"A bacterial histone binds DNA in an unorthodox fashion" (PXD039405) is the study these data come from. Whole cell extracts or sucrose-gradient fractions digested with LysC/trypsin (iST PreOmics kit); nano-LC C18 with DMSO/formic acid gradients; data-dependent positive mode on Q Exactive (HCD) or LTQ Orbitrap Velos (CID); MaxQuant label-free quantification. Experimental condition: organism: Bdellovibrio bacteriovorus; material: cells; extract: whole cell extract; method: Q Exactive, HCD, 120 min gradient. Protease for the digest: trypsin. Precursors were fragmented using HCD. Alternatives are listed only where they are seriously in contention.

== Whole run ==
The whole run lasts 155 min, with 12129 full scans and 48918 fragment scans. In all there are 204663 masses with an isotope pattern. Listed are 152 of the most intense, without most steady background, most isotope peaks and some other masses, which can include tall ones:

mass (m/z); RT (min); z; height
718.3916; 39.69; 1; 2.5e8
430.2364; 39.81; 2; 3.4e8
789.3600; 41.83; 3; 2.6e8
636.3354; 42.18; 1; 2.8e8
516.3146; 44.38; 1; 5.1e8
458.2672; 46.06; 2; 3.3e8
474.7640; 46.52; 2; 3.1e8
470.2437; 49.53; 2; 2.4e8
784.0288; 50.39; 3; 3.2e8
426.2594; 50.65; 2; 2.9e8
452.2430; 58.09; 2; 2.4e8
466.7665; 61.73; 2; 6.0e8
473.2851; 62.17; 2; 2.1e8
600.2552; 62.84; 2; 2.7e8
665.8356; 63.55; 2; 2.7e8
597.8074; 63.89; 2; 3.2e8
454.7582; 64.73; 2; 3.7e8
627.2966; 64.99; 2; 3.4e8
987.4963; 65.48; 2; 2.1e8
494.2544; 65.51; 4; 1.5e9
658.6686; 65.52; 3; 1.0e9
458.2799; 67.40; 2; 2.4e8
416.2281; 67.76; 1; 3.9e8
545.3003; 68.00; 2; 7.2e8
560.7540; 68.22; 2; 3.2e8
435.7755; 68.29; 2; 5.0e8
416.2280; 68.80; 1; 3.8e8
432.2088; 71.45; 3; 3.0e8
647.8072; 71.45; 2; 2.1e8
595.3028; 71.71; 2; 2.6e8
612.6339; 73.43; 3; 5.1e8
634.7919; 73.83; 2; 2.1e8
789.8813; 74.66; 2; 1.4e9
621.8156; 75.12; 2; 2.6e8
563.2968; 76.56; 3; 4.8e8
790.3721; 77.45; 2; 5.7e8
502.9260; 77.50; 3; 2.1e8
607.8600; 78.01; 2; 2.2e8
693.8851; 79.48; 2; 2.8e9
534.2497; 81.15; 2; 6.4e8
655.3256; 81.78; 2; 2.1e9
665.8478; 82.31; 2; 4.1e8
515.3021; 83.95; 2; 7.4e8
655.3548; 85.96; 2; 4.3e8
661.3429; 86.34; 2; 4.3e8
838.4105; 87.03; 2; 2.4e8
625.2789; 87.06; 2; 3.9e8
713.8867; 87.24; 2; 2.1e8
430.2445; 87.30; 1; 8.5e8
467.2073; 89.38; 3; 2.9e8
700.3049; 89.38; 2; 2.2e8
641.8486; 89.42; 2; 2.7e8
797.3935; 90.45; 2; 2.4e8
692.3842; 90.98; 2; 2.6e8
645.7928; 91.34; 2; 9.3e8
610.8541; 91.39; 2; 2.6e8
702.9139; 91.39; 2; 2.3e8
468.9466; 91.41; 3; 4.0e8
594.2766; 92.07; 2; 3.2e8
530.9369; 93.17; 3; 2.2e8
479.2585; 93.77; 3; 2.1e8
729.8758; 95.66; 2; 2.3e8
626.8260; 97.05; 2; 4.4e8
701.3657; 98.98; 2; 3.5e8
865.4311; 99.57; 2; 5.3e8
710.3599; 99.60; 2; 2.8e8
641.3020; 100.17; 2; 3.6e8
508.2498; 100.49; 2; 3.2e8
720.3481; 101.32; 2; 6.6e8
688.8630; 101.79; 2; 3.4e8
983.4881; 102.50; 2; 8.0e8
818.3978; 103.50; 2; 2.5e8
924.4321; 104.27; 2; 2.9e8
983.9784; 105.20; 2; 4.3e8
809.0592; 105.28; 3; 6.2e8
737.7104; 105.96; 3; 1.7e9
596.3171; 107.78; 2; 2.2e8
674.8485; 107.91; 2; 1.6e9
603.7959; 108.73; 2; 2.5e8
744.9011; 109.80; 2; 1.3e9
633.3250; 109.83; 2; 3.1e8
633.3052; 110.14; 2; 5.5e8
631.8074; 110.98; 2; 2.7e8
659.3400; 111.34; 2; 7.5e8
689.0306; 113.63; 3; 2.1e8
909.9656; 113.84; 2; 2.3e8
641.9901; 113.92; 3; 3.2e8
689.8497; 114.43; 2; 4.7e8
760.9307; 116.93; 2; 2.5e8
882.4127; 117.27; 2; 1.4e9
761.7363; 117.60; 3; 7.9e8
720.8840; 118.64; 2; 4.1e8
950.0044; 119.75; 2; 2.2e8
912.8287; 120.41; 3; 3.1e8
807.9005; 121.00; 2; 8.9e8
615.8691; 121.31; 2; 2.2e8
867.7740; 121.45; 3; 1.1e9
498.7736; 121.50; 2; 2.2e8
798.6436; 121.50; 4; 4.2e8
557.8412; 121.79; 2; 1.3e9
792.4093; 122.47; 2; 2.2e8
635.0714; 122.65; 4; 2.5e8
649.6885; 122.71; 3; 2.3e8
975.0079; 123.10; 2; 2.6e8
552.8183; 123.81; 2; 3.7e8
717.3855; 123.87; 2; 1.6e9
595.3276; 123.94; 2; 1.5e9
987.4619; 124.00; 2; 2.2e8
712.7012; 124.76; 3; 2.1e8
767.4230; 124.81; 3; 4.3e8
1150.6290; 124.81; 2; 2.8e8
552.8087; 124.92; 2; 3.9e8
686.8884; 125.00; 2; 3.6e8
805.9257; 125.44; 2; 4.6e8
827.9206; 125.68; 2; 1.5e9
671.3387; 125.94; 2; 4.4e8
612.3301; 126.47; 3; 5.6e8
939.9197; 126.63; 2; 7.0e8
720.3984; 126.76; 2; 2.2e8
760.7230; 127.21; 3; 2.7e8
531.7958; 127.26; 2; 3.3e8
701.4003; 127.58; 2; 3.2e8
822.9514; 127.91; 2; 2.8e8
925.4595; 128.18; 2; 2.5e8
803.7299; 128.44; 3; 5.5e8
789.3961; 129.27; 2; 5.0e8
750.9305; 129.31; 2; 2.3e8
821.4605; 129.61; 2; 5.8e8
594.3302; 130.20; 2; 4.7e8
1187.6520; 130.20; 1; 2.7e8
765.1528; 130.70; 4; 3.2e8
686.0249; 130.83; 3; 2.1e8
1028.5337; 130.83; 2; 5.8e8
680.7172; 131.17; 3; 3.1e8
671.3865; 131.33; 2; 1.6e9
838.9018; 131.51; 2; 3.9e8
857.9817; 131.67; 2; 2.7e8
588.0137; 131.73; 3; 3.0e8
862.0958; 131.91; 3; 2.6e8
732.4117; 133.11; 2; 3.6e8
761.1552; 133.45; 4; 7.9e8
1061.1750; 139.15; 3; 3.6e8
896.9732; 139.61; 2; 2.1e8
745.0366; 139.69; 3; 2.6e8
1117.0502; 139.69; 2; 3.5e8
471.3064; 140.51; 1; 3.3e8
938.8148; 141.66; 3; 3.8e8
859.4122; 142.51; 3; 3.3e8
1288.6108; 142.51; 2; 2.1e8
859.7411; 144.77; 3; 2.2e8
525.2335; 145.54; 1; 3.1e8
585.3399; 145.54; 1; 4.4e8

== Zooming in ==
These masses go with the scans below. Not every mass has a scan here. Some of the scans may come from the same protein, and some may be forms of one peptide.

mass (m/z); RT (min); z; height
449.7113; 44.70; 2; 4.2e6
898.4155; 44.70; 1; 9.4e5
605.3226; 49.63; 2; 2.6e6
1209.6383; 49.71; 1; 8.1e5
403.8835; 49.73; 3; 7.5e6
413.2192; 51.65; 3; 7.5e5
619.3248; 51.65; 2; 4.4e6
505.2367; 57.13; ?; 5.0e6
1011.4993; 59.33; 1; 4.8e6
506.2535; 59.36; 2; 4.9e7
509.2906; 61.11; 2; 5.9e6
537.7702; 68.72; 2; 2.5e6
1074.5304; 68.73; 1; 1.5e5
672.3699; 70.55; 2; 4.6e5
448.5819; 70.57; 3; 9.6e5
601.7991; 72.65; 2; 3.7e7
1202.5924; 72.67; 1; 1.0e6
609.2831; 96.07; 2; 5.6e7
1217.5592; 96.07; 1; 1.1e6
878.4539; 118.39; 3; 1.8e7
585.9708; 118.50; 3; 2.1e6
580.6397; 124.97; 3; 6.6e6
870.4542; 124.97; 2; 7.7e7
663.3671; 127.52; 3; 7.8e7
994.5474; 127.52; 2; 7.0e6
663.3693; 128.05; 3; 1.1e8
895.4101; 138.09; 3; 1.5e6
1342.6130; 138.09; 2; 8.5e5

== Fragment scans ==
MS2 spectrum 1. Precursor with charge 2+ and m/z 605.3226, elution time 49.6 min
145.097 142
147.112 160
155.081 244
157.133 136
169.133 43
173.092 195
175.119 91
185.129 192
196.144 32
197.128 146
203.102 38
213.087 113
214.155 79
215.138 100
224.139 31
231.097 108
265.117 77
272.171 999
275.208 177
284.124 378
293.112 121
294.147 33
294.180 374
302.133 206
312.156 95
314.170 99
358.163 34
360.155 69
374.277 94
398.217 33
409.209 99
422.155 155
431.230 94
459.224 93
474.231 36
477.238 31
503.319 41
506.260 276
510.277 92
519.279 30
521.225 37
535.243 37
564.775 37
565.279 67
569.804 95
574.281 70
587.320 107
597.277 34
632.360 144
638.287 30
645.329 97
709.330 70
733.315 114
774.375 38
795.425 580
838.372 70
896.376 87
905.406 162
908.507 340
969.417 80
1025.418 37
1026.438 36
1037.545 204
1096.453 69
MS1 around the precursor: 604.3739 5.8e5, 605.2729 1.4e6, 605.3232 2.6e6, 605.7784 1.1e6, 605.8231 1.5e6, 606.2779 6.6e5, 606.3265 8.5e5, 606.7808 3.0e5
Interpretation: ATEIYEEVKK
Confidence: 99%
Protein: peptidylprolyl isomerase (ppiD, Q6MRQ5)
Peak labels: 147.112 y(1) | 275.208 y(2) | 374.277 y(3) | 503.319 y(4) | 632.360 y(5) | 795.425 y(6) | 398.217 y(6)^2+ | 908.507 y(7) | 1037.545 y(8) | 519.279 y(8)^2+ | 569.804 y(9)^2+ | 173.092 b(2) | 302.133 b(3) | 510.277 y(8)-H2O^2+ | 155.081 b(2)-H2O | 284.124 b(3)-H2O | 145.097 a(2) | 358.163 EEV internal | 422.155 YEE internal | 521.225 YEEV internal | 535.243 EIYE internal

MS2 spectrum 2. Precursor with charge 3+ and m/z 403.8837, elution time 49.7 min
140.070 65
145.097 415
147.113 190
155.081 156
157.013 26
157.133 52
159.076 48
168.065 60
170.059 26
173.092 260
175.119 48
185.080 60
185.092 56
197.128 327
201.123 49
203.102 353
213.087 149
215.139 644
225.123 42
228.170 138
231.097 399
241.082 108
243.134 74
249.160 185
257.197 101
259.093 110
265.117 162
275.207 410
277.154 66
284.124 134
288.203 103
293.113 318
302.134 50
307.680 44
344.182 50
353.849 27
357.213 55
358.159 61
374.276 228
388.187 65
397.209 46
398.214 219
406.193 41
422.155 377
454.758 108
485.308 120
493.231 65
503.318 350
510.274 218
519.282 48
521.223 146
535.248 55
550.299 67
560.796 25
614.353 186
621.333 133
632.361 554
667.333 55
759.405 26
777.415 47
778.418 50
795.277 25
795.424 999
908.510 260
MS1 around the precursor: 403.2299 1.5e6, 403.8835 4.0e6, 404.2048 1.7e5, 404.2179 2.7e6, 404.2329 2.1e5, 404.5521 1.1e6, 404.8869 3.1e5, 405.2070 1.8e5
The same neutral mass as scan 1, in a different charge state and at about the same time. Recurring here: scan 1's y(2), y(3), y(4), y(5), y(6), y(6)^2+, y(7) and y(8)^2+.
Interpretation: ATEIYEEVKK
Confidence: 99%
Protein: peptidylprolyl isomerase (ppiD, Q6MRQ5)
Peak labels: 147.113 y(1) | 275.207 y(2) | 374.276 y(3) | 503.318 y(4) | 632.361 y(5) | 795.424 y(6) | 398.214 y(6)^2+ | 908.510 y(7) | 454.758 y(7)^2+ | 519.282 y(8)^2+ | 173.092 b(2) | 302.134 b(3) | 257.197 y(2)-H2O | 485.308 y(4)-H2O | 614.353 y(5)-H2O | 307.680 y(5)-H2O^2+ | 777.415 y(6)-H2O | 510.274 y(8)-H2O^2+ | 560.796 y(9)-H2O^2+ | 155.081 b(2)-H2O | 284.124 b(3)-H2O | 397.209 b(4)-H2O | 145.097 a(2) | 203.102 TE-CO internal | 213.087 TE-H2O internal | 215.139 EI-CO internal | 225.123 EI-H2O internal | 228.170 VK internal | 231.097 TE internal | 241.082 EE-H2O internal | 243.134 EI internal | 249.160 IY-CO internal | 259.093 EE internal | 265.117 YE-CO internal | 277.154 IY internal | 293.113 YE internal | 344.182 TEI internal | 357.213 EVK internal | 358.159 EEV internal | 422.155 YEE internal | 521.223 YEEV internal

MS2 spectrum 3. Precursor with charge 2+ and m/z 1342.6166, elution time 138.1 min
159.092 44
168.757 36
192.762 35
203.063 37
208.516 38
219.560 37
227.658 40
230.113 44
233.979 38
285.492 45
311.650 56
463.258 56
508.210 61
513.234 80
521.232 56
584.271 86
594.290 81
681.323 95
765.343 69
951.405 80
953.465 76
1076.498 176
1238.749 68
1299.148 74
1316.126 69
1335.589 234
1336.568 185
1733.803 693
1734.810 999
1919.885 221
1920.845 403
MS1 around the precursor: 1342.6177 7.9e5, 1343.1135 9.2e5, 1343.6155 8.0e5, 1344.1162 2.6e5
Interpretation: GSLDSAAYWPTSLGSDFFTSMNTTK
Confidence: 90%
Protein: NadR/Ttd14 AAA domain-containing protein (Bd2390, Q6MKJ8)
Peak labels: 594.290 y(5) | 681.323 y(6) | 1076.498 y(9) | 1335.589 y(12) | 1733.803 y(16) | 1919.885 y(17) | 765.343 b(8) | 513.234 b(6)-H2O | 584.271 b(7)-H2O | 230.113 SAA internal | 159.092 imm(W) | 1734.810 y(16) M+1

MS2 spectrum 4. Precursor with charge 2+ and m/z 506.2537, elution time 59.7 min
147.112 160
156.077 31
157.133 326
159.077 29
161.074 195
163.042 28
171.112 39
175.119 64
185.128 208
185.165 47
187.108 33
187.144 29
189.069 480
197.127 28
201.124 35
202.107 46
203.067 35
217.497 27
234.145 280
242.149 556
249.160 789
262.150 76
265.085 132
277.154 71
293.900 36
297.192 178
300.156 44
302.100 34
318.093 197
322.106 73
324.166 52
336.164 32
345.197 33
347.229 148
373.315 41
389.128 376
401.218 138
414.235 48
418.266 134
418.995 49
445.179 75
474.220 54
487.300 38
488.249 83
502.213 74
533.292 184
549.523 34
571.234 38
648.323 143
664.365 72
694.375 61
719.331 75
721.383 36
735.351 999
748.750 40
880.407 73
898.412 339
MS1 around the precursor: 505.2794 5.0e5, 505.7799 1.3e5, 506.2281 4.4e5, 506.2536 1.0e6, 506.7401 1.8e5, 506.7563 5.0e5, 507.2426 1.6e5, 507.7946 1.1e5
Interpretation: LYSDDALSK
Confidence: 99%
Protein: peptidylprolyl isomerase (ppiD, Q6MRQ5)
Peak labels: 147.112 y(1) | 234.145 y(2) | 347.229 y(3) | 418.266 y(4) | 533.292 y(5) | 648.323 y(6) | 735.351 y(7) | 898.412 y(8) | 277.154 b(2) | 201.124 y(4)-NH3^2+ | 880.407 y(8)-H2O | 249.160 a(2) | 157.133 AL-CO internal | 185.128 AL internal | 203.067 SD internal | 300.156 DAL internal | 302.100 DDA internal | 318.093 SDD internal | 389.128 SDDA internal

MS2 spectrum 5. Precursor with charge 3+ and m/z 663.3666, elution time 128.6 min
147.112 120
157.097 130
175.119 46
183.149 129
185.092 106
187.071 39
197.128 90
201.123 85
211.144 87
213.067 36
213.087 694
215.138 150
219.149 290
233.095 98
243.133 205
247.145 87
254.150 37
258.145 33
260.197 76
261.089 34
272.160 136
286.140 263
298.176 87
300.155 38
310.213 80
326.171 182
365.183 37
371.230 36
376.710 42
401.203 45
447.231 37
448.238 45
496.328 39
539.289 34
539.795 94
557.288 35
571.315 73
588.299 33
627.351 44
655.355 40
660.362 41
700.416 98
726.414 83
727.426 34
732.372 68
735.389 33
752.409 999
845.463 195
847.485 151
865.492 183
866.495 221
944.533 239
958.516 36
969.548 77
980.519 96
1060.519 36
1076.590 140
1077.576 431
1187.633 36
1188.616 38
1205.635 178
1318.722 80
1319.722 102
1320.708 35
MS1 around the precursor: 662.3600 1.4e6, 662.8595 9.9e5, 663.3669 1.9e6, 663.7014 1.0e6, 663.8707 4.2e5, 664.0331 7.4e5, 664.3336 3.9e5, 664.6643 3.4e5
Interpretation: VGEITGLIETQFGFHVIK
Confidence: 99%
Protein: peptidylprolyl isomerase (ppiD, Q6MRQ5)
Peak labels: 147.112 y(1) | 260.197 y(2) | 496.328 y(4) | 700.416 y(6) | 847.485 y(7) | 1076.590 y(9) | 1205.635 y(10) | 1318.722 y(11) | 157.097 b(2) | 286.140 b(3) | 557.288 b(6) | 958.516 y(8)-NH3 | 1187.633 y(10)-H2O | 1188.616 y(10)-NH3 | 539.289 b(6)-H2O | 258.145 a(3) | 1319.722 y(11) M+1

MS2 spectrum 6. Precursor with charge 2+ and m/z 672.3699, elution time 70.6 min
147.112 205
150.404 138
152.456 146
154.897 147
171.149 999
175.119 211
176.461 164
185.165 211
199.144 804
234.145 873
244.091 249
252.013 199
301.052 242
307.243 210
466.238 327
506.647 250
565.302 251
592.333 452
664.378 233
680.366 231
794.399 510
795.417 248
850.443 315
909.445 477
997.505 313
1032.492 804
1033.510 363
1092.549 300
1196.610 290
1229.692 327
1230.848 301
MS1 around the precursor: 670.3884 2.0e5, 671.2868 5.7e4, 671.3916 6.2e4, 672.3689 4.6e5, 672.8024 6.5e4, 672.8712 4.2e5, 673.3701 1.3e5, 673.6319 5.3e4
Interpretation: VVITHNADFLSK
Confidence: 99%
Protein: NadR/Ttd14 AAA domain-containing protein (Bd2390, Q6MKJ8)
Peak labels: 147.112 y(1) | 234.145 y(2) | 680.366 y(6) | 794.399 y(7) | 466.238 y(8)^2+ | 1032.492 y(9) | 199.144 b(2) | 664.378 b(6) | 850.443 b(8) | 997.505 b(9) | 171.149 a(2)

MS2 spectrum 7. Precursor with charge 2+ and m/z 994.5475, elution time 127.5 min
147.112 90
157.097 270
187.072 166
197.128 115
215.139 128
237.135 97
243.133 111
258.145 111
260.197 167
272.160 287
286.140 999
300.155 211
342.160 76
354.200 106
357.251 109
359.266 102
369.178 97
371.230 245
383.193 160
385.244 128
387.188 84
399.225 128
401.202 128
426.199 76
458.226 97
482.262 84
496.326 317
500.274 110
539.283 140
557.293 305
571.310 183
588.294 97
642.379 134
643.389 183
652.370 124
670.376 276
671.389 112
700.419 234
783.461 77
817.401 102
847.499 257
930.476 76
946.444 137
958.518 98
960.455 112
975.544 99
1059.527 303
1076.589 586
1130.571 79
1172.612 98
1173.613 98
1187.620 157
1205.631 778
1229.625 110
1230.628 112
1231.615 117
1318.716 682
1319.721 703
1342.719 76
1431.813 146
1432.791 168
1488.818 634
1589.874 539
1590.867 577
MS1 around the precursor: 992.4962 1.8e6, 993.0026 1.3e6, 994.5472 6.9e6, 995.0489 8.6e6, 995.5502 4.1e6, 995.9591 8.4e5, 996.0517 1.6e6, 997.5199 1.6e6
The same neutral mass as scan 5, in a different charge state. Recurring here: scan 5's b(6), y(1), y(2), y(4), y(6), y(9), y(10) and y(11).
Interpretation: VGEITGLIETQFGFHVIK
Confidence: 99%
Protein: peptidylprolyl isomerase (ppiD, Q6MRQ5)
Peak labels: 147.112 y(1) | 260.197 y(2) | 359.266 y(3) | 496.326 y(4) | 643.389 y(5) | 700.419 y(6) | 975.544 y(8) | 1076.589 y(9) | 1205.631 y(10) | 1318.716 y(11) | 1431.813 y(12) | 1488.818 y(13) | 1589.874 y(14) | 157.097 b(2) | 286.140 b(3) | 399.225 b(4) | 500.274 b(5) | 557.293 b(6) | 670.376 b(7) | 783.461 b(8) | 958.518 y(8)-NH3 | 1187.620 y(10)-H2O | 482.262 b(5)-H2O | 539.283 b(6)-H2O | 652.370 b(7)-H2O | 258.145 a(3) | 371.230 a(4) | 642.379 a(7) | 187.072 GE internal | 197.128 IT-H2O internal | 215.139 IT internal | 237.135 HV internal | 243.133 EI internal | 272.160 ITG internal | 300.155 GEI internal | 385.244 ITGL internal | 401.202 GEIT internal | 1319.721 y(11) M+1 | 1590.867 y(14) M+1

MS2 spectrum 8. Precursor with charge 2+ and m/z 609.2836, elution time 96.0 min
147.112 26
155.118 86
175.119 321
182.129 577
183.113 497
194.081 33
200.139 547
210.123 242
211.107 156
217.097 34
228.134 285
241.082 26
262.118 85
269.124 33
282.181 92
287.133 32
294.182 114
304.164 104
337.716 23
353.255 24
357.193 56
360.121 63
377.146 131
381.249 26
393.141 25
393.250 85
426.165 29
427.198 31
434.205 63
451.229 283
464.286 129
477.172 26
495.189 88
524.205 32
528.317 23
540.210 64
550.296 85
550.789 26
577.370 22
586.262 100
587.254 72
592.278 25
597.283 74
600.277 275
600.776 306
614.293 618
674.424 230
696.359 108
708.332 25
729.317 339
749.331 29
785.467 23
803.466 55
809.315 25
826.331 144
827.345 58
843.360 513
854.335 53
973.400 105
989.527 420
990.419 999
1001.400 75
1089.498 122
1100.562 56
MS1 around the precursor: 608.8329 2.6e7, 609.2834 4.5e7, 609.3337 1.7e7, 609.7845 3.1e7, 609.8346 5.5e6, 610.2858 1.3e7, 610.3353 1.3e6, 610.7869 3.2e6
Interpretation: QVFNDYFER
Confidence: 99%
Protein: peptidylprolyl isomerase (ppiD, Q6MRQ5)
Peak labels: 175.119 y(1) | 304.164 y(2) | 451.229 y(3) | 614.293 y(4) | 729.317 y(5) | 843.360 y(6) | 990.419 y(7) | 1089.498 y(8) | 228.134 b(2) | 287.133 y(2)-NH3 | 434.205 y(3)-NH3 | 826.331 y(6)-NH3 | 973.400 y(7)-NH3 | 210.123 b(2)-H2O | 211.107 b(2)-NH3 | 357.193 b(3)-H2O | 586.262 b(5)-H2O | 749.331 b(6)-H2O | 200.139 a(2) | 600.277 parent-H2O^2+ | 600.776 parent-NH3^2+ | 262.118 FN internal | 377.146 FND internal | 393.141 NDY internal | 426.165 DYF internal | 540.210 FNDY internal
Likely co-fragmented peptide: VQGEEPLAVFK (2+), giving 147.112 y(1) | 294.182 y(2) | 393.250 y(3) | 464.286 y(4) | 577.370 y(5) | 674.424 y(6) | 803.466 y(7) | 989.527 y(9)

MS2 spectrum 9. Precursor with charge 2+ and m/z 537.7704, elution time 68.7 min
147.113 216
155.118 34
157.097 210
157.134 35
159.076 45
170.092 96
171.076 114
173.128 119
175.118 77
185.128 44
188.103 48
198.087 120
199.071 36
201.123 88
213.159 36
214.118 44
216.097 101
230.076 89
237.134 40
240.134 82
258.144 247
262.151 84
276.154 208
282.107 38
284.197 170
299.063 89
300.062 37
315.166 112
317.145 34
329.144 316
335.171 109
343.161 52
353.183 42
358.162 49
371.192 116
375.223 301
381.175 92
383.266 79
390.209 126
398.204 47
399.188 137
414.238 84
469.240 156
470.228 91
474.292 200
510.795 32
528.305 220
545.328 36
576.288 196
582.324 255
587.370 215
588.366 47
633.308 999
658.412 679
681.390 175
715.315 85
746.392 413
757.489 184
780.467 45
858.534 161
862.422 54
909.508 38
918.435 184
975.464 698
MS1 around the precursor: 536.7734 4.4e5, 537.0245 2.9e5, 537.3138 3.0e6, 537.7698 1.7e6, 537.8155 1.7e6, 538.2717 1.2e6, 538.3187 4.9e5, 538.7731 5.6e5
Interpretation: VGGDIGWQSR
Confidence: 99%
Protein: peptidylprolyl isomerase (ppiD, Q6MRQ5)
Peak labels: 175.118 y(1) | 262.151 y(2) | 390.209 y(3) | 576.288 y(4) | 633.308 y(5) | 746.392 y(6) | 918.435 y(8) | 975.464 y(9) | 157.097 b(2) | 214.118 b(3) | 329.144 b(4) | 230.076 GGD internal | 343.161 GGDI internal

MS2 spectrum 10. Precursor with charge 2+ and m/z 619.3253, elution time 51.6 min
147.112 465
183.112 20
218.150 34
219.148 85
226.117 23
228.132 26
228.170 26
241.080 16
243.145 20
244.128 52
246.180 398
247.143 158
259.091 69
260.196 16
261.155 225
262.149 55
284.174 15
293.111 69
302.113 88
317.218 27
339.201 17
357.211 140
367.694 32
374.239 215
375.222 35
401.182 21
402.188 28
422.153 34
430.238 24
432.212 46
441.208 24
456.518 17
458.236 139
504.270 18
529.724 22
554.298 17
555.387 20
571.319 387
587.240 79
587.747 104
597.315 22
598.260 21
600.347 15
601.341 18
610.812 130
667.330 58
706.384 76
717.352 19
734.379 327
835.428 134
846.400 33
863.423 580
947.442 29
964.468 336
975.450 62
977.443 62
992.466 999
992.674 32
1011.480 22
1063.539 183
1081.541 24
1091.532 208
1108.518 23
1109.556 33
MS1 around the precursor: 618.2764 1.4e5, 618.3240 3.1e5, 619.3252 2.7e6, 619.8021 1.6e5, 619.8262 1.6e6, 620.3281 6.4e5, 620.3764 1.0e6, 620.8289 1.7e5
Interpretation: RATEIYEEVK
Confidence: 99%
Protein: peptidylprolyl isomerase (ppiD, Q6MRQ5)
Peak labels: 147.112 y(1) | 246.180 y(2) | 375.222 y(3) | 504.270 y(4) | 667.330 y(5) | 1081.541 y(9) | 458.236 b(4) | 571.319 b(5) | 734.379 b(6) | 367.694 b(6)^2+ | 863.423 b(7) | 432.212 b(7)^2+ | 992.466 b(8) | 1091.532 b(9) | 228.170 y(2)-H2O | 357.211 y(3)-H2O | 1063.539 y(9)-H2O | 441.208 b(4)-NH3 | 554.298 b(5)-NH3 | 717.352 b(6)-NH3 | 846.400 b(7)-NH3 | 975.450 b(8)-NH3 | 430.238 a(4) | 706.384 a(6) | 835.428 a(7) | 964.468 a(8) | 610.812 parent-NH3^2+ | 241.080 EE-H2O internal | 259.091 EE internal | 293.111 YE internal | 422.153 YEE internal

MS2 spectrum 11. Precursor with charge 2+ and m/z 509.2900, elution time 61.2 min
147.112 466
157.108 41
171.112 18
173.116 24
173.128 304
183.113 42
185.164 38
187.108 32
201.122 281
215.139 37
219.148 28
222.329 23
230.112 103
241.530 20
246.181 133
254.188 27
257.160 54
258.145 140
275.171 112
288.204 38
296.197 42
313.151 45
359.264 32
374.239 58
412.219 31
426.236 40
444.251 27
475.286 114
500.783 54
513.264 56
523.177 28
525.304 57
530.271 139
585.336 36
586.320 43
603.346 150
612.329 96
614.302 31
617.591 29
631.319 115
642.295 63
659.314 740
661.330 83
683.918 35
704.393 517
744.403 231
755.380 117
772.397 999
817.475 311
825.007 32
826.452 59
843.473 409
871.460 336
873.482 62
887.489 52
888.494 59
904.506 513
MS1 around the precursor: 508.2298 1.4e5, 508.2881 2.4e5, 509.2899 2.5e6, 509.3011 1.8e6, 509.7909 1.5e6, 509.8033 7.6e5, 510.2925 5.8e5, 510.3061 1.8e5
Interpretation: RPFEELVK
Confidence: 95%
Protein: peptidylprolyl isomerase (ppiD, Q6MRQ5)
Peak labels: 147.112 y(1) | 246.181 y(2) | 359.264 y(3) | 530.271 b(4) | 659.314 b(5) | 772.397 b(6) | 871.460 b(7) | 631.319 a(5) | 744.403 a(6) | 843.473 a(7)
Likely co-fragmented peptide: ISLTQTVQK (2+), giving 201.122 b(2) | 275.171 y(2) | 374.239 y(3) | 475.286 y(4) | 603.346 y(5) | 704.393 y(6) | 817.475 y(7) | 904.506 y(8)

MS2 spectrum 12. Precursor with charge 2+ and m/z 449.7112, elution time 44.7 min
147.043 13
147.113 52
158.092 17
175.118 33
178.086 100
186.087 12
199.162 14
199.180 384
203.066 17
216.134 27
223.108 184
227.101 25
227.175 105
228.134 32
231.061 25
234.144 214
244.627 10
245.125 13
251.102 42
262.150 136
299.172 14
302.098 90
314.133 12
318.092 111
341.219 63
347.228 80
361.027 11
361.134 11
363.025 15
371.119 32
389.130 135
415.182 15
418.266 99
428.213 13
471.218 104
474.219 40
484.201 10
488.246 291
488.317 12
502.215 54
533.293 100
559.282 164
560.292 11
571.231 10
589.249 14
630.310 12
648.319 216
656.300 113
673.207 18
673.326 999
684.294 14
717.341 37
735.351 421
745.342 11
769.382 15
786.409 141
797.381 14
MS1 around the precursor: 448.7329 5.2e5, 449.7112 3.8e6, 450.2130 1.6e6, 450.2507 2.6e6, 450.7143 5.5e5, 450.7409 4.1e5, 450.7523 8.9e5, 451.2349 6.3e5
Relative to scan 4, this peptide measures about 113.08 Da lighter. The peaks in common include scan 4's y(1), y(2), y(3), y(4), y(5), y(6) and y(7).
Interpretation: YSDDALSK
Confidence: 99%
Protein: peptidylprolyl isomerase (ppiD, Q6MRQ5)
Peak labels: 147.113 y(1) | 234.144 y(2) | 347.228 y(3) | 418.266 y(4) | 533.293 y(5) | 648.319 y(6) | 735.351 y(7) | 251.102 b(2) | 216.134 y(2)-H2O | 630.310 y(6)-H2O | 717.341 y(7)-H2O | 223.108 a(2) | 302.098 DDA internal | 318.092 SDD internal | 389.130 SDDA internal | 415.182 DDAL internal

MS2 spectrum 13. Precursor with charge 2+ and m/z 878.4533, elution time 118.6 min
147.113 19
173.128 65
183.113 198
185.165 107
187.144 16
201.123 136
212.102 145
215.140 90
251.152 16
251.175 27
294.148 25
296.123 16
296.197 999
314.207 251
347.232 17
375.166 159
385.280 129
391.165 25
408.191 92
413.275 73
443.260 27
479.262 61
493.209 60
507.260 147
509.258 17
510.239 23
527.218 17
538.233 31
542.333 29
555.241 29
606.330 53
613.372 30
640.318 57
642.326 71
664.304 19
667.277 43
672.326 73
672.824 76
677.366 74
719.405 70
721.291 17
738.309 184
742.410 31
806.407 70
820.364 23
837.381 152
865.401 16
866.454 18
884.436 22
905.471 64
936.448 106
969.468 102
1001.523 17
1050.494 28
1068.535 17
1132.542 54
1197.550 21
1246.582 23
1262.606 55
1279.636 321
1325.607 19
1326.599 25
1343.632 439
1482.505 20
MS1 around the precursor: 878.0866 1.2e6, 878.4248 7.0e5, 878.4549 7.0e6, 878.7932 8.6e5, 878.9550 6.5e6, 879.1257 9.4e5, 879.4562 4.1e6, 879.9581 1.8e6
Interpretation: VTLVPNYYEAVVNM[Oxidation]K
Confidence: 99%
Protein: peptidylprolyl isomerase (ppiD, Q6MRQ5)
Peak labels: 147.113 y(1) | 294.148 y(2) | 408.191 y(3) | 507.260 y(4) | 606.330 y(5) | 677.366 y(6) | 806.407 y(7) | 969.468 y(8) | 1132.542 y(9) | 1246.582 y(10) | 1343.632 y(11) | 672.326 y(11)^2+ | 201.123 b(2) | 314.207 b(3) | 413.275 b(4) | 391.165 y(3)-NH3 | 443.260 y(4)-CH4SO | 542.333 y(5)-CH4SO | 742.410 y(7)-CH4SO | 905.471 y(8)-CH4SO | 1068.535 y(9)-CH4SO | 1279.636 y(11)-CH4SO | 1326.599 y(11)-NH3 | 640.318 y(11)-CH4SO^2+ | 183.113 b(2)-H2O | 296.197 b(3)-H2O | 173.128 a(2) | 385.280 a(4) | 187.144 TL-CO internal | 212.102 PN internal | 215.140 TL internal | 375.166 PNY internal | 527.218 YYEA internal | 538.233 PNYY internal | 667.277 PNYYE internal | 738.309 PNYYEA internal | 672.824 y(11)^2+ M+1

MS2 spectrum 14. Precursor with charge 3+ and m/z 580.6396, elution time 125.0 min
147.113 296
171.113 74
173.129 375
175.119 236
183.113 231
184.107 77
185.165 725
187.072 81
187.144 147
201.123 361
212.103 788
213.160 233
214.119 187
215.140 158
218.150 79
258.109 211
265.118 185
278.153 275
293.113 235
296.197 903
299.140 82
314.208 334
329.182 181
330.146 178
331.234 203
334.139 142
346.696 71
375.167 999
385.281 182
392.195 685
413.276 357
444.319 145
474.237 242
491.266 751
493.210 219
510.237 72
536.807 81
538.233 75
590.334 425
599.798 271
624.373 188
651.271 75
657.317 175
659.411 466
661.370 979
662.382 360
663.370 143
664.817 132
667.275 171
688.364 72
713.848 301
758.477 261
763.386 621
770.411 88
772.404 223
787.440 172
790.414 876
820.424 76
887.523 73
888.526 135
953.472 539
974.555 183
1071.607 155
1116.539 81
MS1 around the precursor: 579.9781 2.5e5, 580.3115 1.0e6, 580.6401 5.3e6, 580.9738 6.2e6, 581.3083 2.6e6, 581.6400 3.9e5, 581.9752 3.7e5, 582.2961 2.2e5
Relative to scan 13, the neutral mass is about 16.00 Da lighter. Recurring here: scan 13's b(2), b(3), b(4) and y(1). Moved by the same mass: scan 13's y(2) to 278.153, y(3) to 392.195, y(4) to 491.266, y(5) to 590.334, y(6) to 661.370.
Interpretation: VTLVPNYYEAVVNMK
Confidence: 99%
Protein: peptidylprolyl isomerase (ppiD, Q6MRQ5)
Peak labels: 147.113 y(1) | 278.153 y(2) | 392.195 y(3) | 491.266 y(4) | 590.334 y(5) | 661.370 y(6) | 790.414 y(7) | 953.472 y(8) | 1116.539 y(9) | 713.848 y(12)^2+ | 201.123 b(2) | 314.208 b(3) | 413.276 b(4) | 624.373 b(6) | 787.440 b(7) | 375.167 y(3)-NH3 | 474.237 y(4)-NH3 | 772.404 y(7)-H2O | 183.113 b(2)-H2O | 296.197 b(3)-H2O | 173.129 a(2) | 385.281 a(4) | 171.113 AV internal | 184.107 PN-CO internal | 185.165 LV-CO internal | 187.144 TL-CO internal | 212.103 PN internal | 213.160 LV internal | 214.119 VN internal | 215.140 TL internal | 265.118 YE-CO internal | 293.113 YE internal | 538.233 PNYY internal | 667.275 PNYYE internal

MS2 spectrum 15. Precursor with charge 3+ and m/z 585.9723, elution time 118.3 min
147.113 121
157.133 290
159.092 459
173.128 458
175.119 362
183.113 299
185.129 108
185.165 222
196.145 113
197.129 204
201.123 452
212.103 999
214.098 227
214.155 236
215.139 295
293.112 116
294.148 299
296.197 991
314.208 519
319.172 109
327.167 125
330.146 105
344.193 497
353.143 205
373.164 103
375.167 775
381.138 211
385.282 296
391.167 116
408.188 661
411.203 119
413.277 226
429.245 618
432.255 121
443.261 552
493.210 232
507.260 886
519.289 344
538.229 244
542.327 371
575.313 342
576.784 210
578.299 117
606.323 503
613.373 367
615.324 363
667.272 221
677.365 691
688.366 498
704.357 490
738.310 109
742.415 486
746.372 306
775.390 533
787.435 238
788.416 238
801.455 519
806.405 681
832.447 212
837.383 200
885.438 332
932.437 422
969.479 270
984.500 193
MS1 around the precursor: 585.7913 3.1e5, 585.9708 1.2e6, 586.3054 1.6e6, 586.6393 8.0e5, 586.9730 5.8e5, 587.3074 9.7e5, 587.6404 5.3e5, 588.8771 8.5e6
The same neutral mass as scan 13, at another charge and at about the same time. Recurring here: that scan's y(1), y(2), y(3), y(4), y(5), y(6), y(7) and y(8).
Interpretation: VTLVPNYYEAVVNM[Oxidation]K
Confidence: 99%
Protein: peptidylprolyl isomerase (ppiD, Q6MRQ5)
Peak labels: 147.113 y(1) | 294.148 y(2) | 408.188 y(3) | 507.260 y(4) | 606.323 y(5) | 677.365 y(6) | 806.405 y(7) | 969.479 y(8) | 201.123 b(2) | 314.208 b(3) | 413.277 b(4) | 787.435 b(7) | 344.193 y(3)-CH4SO | 391.167 y(3)-NH3 | 443.261 y(4)-CH4SO | 542.327 y(5)-CH4SO | 183.113 b(2)-H2O | 296.197 b(3)-H2O | 173.128 a(2) | 385.282 a(4) | 375.167 PNY internal | 538.229 PNYY internal | 667.272 PNYYE internal | 738.310 PNYYEA internal

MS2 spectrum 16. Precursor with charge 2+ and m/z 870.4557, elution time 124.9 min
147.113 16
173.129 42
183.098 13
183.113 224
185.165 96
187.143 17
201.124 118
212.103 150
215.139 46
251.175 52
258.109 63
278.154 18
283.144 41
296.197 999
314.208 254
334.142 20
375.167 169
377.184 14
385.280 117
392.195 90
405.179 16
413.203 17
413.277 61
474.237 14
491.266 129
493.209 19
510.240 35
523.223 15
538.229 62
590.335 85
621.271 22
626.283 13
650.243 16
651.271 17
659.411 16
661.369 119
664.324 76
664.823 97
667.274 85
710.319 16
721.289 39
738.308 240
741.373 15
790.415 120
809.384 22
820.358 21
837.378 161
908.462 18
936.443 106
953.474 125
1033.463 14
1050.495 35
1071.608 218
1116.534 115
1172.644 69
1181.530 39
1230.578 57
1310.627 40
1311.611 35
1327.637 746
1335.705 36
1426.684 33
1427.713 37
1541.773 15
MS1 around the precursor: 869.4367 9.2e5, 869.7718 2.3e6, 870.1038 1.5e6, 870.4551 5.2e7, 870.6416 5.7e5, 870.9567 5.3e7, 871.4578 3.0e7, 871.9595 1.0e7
Same neutral mass as scan 14, at another charge and at about the same time. Shared peaks include scan 14's y(2), y(3), y(4), y(5), y(6), y(7), y(8) and y(9).
Interpretation: VTLVPNYYEAVVNMK
Confidence: 99%
Protein: peptidylprolyl isomerase (ppiD, Q6MRQ5)
Peak labels: 147.113 y(1) | 278.154 y(2) | 392.195 y(3) | 491.266 y(4) | 590.335 y(5) | 661.369 y(6) | 790.415 y(7) | 953.474 y(8) | 1116.534 y(9) | 1230.578 y(10) | 1327.637 y(11) | 664.324 y(11)^2+ | 1426.684 y(12) | 201.124 b(2) | 314.208 b(3) | 413.277 b(4) | 375.167 y(3)-NH3 | 474.237 y(4)-NH3 | 936.443 y(8)-NH3 | 1310.627 y(11)-NH3 | 183.113 b(2)-H2O | 296.197 b(3)-H2O | 173.129 a(2) | 385.280 a(4) | 187.143 TL-CO internal | 212.103 PN internal | 215.139 TL internal | 538.229 PNYY internal | 667.274 PNYYE internal | 738.308 PNYYEA internal | 664.823 y(11)^2+ M+1

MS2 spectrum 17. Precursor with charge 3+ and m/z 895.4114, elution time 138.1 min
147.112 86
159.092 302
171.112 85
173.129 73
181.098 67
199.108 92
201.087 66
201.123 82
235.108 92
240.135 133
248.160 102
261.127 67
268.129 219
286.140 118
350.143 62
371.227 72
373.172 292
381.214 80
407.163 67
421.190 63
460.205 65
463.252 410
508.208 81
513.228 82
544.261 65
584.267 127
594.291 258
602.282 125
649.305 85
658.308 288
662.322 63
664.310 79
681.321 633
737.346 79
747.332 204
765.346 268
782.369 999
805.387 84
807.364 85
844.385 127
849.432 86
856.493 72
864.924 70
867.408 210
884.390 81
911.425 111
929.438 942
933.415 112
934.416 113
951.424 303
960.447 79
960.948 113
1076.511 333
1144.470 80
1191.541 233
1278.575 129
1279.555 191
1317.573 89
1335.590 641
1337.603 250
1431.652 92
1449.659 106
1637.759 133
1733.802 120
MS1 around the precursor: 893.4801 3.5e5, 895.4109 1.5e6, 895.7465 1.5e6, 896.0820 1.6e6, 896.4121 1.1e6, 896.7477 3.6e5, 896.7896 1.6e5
Same neutral mass as scan 3, in a different charge state and at about the same time. Shared peaks include that scan's b(8), y(5), y(6), y(9), y(12) and y(16).
Interpretation: GSLDSAAYWPTSLGSDFFTSMNTTK
Confidence: 99%
Protein: NadR/Ttd14 AAA domain-containing protein (Bd2390, Q6MKJ8)
Peak labels: 147.112 y(1) | 248.160 y(2) | 463.252 y(4) | 594.291 y(5) | 681.321 y(6) | 782.369 y(7) | 929.438 y(8) | 1076.511 y(9) | 1191.541 y(10) | 1278.575 y(11) | 1335.590 y(12) | 1733.802 y(16) | 867.408 y(16)^2+ | 960.447 y(17)^2+ | 373.172 b(4) | 460.205 b(5) | 602.282 b(7) | 765.346 b(8) | 951.424 b(9) | 664.310 y(6)-NH3 | 911.425 y(8)-H2O | 1317.573 y(12)-H2O | 1431.652 y(13)-NH3 | 240.135 b(3)-H2O | 513.228 b(6)-H2O | 584.267 b(7)-H2O | 747.332 b(8)-H2O | 933.415 b(9)-H2O | 737.346 a(8) | 171.112 LG internal | 173.129 SL-CO internal | 181.098 PT-H2O internal | 199.108 PT internal | 201.123 SL internal | 235.108 AY internal | 268.129 PTS-H2O internal | 286.140 PTS internal | 421.190 AYW internal | 159.092 imm(W) | 934.416 b(9)-H2O M+1 | 960.948 y(17)^2+ M+1

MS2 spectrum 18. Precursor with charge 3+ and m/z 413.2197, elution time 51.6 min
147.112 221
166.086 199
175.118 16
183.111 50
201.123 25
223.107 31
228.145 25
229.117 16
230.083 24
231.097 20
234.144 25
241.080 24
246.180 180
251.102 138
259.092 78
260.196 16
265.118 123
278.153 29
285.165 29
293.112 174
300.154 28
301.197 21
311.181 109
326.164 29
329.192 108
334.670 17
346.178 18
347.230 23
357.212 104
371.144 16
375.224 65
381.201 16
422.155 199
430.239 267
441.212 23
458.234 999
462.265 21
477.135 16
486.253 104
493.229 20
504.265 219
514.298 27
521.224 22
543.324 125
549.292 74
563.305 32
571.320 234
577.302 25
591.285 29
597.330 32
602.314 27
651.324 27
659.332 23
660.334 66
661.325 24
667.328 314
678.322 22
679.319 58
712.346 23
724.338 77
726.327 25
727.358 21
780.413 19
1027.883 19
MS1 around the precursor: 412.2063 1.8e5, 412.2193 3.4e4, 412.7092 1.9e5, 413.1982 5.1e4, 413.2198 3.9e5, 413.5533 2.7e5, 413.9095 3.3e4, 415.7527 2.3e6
Same neutral mass as scan 10, at another charge and at about the same time. Recurring here: that scan's b(4), b(5), y(1), y(2), y(3), y(4) and y(5).
Interpretation: RATEIYEEVK
Confidence: 99%
Protein: peptidylprolyl isomerase (ppiD, Q6MRQ5)
Peak labels: 147.112 y(1) | 246.180 y(2) | 375.224 y(3) | 504.265 y(4) | 667.328 y(5) | 780.413 y(6) | 228.145 b(2) | 329.192 b(3) | 458.234 b(4) | 571.320 b(5) | 357.212 y(3)-H2O | 486.253 y(4)-H2O | 311.181 b(3)-H2O | 441.212 b(4)-NH3 | 301.197 a(3) | 430.239 a(4) | 543.324 a(5) | 201.123 EV-CO internal | 229.117 EV internal | 231.097 TE internal | 241.080 EE-H2O internal | 259.092 EE internal | 265.118 YE-CO internal | 293.112 YE internal | 422.155 YEE internal | 521.224 YEEV internal

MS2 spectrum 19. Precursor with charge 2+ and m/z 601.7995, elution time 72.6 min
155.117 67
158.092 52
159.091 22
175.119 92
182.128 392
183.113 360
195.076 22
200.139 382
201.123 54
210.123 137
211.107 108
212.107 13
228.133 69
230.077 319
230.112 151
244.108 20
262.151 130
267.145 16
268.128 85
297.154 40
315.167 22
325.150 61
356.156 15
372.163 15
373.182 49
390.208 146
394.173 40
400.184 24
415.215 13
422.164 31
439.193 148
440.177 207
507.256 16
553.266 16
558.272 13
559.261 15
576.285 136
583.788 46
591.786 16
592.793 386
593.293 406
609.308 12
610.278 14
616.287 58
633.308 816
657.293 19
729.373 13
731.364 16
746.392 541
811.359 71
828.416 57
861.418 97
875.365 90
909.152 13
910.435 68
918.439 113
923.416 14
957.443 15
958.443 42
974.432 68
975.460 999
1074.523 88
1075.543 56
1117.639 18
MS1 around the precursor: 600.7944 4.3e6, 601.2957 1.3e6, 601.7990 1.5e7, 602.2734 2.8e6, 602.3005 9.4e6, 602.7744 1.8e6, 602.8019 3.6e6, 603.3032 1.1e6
Relative to scan 9, the neutral mass is about 128.06 Da heavier. Shared peaks include that scan's y(1), y(2), y(3), y(4), y(5), y(6), y(8) and y(9).
Interpretation: QVGGDIGWQSR
Confidence: 99%
Protein: peptidylprolyl isomerase (ppiD, Q6MRQ5)
Peak labels: 175.119 y(1) | 262.151 y(2) | 390.208 y(3) | 576.285 y(4) | 633.308 y(5) | 746.392 y(6) | 861.418 y(7) | 918.439 y(8) | 975.460 y(9) | 1074.523 y(10) | 228.133 b(2) | 158.092 y(1)-NH3 | 373.182 y(3)-NH3 | 558.272 y(4)-H2O | 559.261 y(4)-NH3 | 616.287 y(5)-NH3 | 957.443 y(9)-H2O | 958.443 y(9)-NH3 | 210.123 b(2)-H2O | 211.107 b(2)-NH3 | 267.145 b(3)-H2O | 268.128 b(3)-NH3 | 325.150 b(4)-NH3 | 439.193 b(5)-H2O | 440.177 b(5)-NH3 | 610.278 b(7)-NH3 | 200.139 a(2) | 592.793 parent-H2O^2+ | 230.077 GGD internal | 244.108 GW internal | 372.163 GWQ internal | 159.091 imm(W) | 593.293 parent-H2O^2+ M+1

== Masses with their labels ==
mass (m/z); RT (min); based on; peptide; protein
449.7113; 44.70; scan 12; YSDDALSK; ppiD
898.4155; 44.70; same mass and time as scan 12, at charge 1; YSDDALSK; ppiD
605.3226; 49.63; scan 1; ATEIYEEVKK; ppiD
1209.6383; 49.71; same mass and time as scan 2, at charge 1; ATEIYEEVKK; ppiD
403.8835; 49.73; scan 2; ATEIYEEVKK; ppiD
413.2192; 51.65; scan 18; RATEIYEEVK; ppiD
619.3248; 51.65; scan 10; RATEIYEEVK; ppiD
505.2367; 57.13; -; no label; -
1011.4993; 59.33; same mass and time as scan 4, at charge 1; LYSDDALSK; ppiD
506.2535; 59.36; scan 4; LYSDDALSK; ppiD
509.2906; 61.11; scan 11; RPFEELVK; ppiD
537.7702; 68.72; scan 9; VGGDIGWQSR; ppiD
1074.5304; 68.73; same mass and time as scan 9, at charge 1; VGGDIGWQSR; ppiD
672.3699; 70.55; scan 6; VVITHNADFLSK; NadR/Ttd14 AAA domain-containing protein (Q6MKJ8)
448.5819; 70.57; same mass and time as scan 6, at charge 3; VVITHNADFLSK; NadR/Ttd14 AAA domain-containing protein (Q6MKJ8)
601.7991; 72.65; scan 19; QVGGDIGWQSR; ppiD
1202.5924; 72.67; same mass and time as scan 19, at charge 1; QVGGDIGWQSR; ppiD
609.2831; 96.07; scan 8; QVFNDYFER; ppiD
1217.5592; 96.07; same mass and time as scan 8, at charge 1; QVFNDYFER; ppiD
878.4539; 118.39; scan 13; VTLVPNYYEAVVNM[Oxidation]K; ppiD
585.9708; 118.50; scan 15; VTLVPNYYEAVVNM[Oxidation]K; ppiD
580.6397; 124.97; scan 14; VTLVPNYYEAVVNMK; ppiD
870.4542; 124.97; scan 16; VTLVPNYYEAVVNMK; ppiD
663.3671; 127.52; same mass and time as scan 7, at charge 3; VGEITGLIETQFGFHVIK; ppiD
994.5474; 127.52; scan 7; VGEITGLIETQFGFHVIK; ppiD
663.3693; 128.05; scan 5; VGEITGLIETQFGFHVIK; ppiD
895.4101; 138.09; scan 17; GSLDSAAYWPTSLGSDFFTSMNTTK; NadR/Ttd14 AAA domain-containing protein (Q6MKJ8)
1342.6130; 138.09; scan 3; GSLDSAAYWPTSLGSDFFTSMNTTK; NadR/Ttd14 AAA domain-containing protein (Q6MKJ8)

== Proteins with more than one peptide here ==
- Scans 1, 2, 4, 5, 7, 8, 9, 10, 11, 12, 13, 14, 15, 16, 18 and 19: 10 peptides of peptidylprolyl isomerase (ppiD, Q6MRQ5). These scans cover residues 147-157, 160-220 and 246-254 of its 269 residues.
- Scans 3, 6 and 17: 2 peptides of NadR/Ttd14 AAA domain-containing protein (Bd2390, Q6MKJ8). These scans cover residues 88-112 and 165-176 of its 201 residues.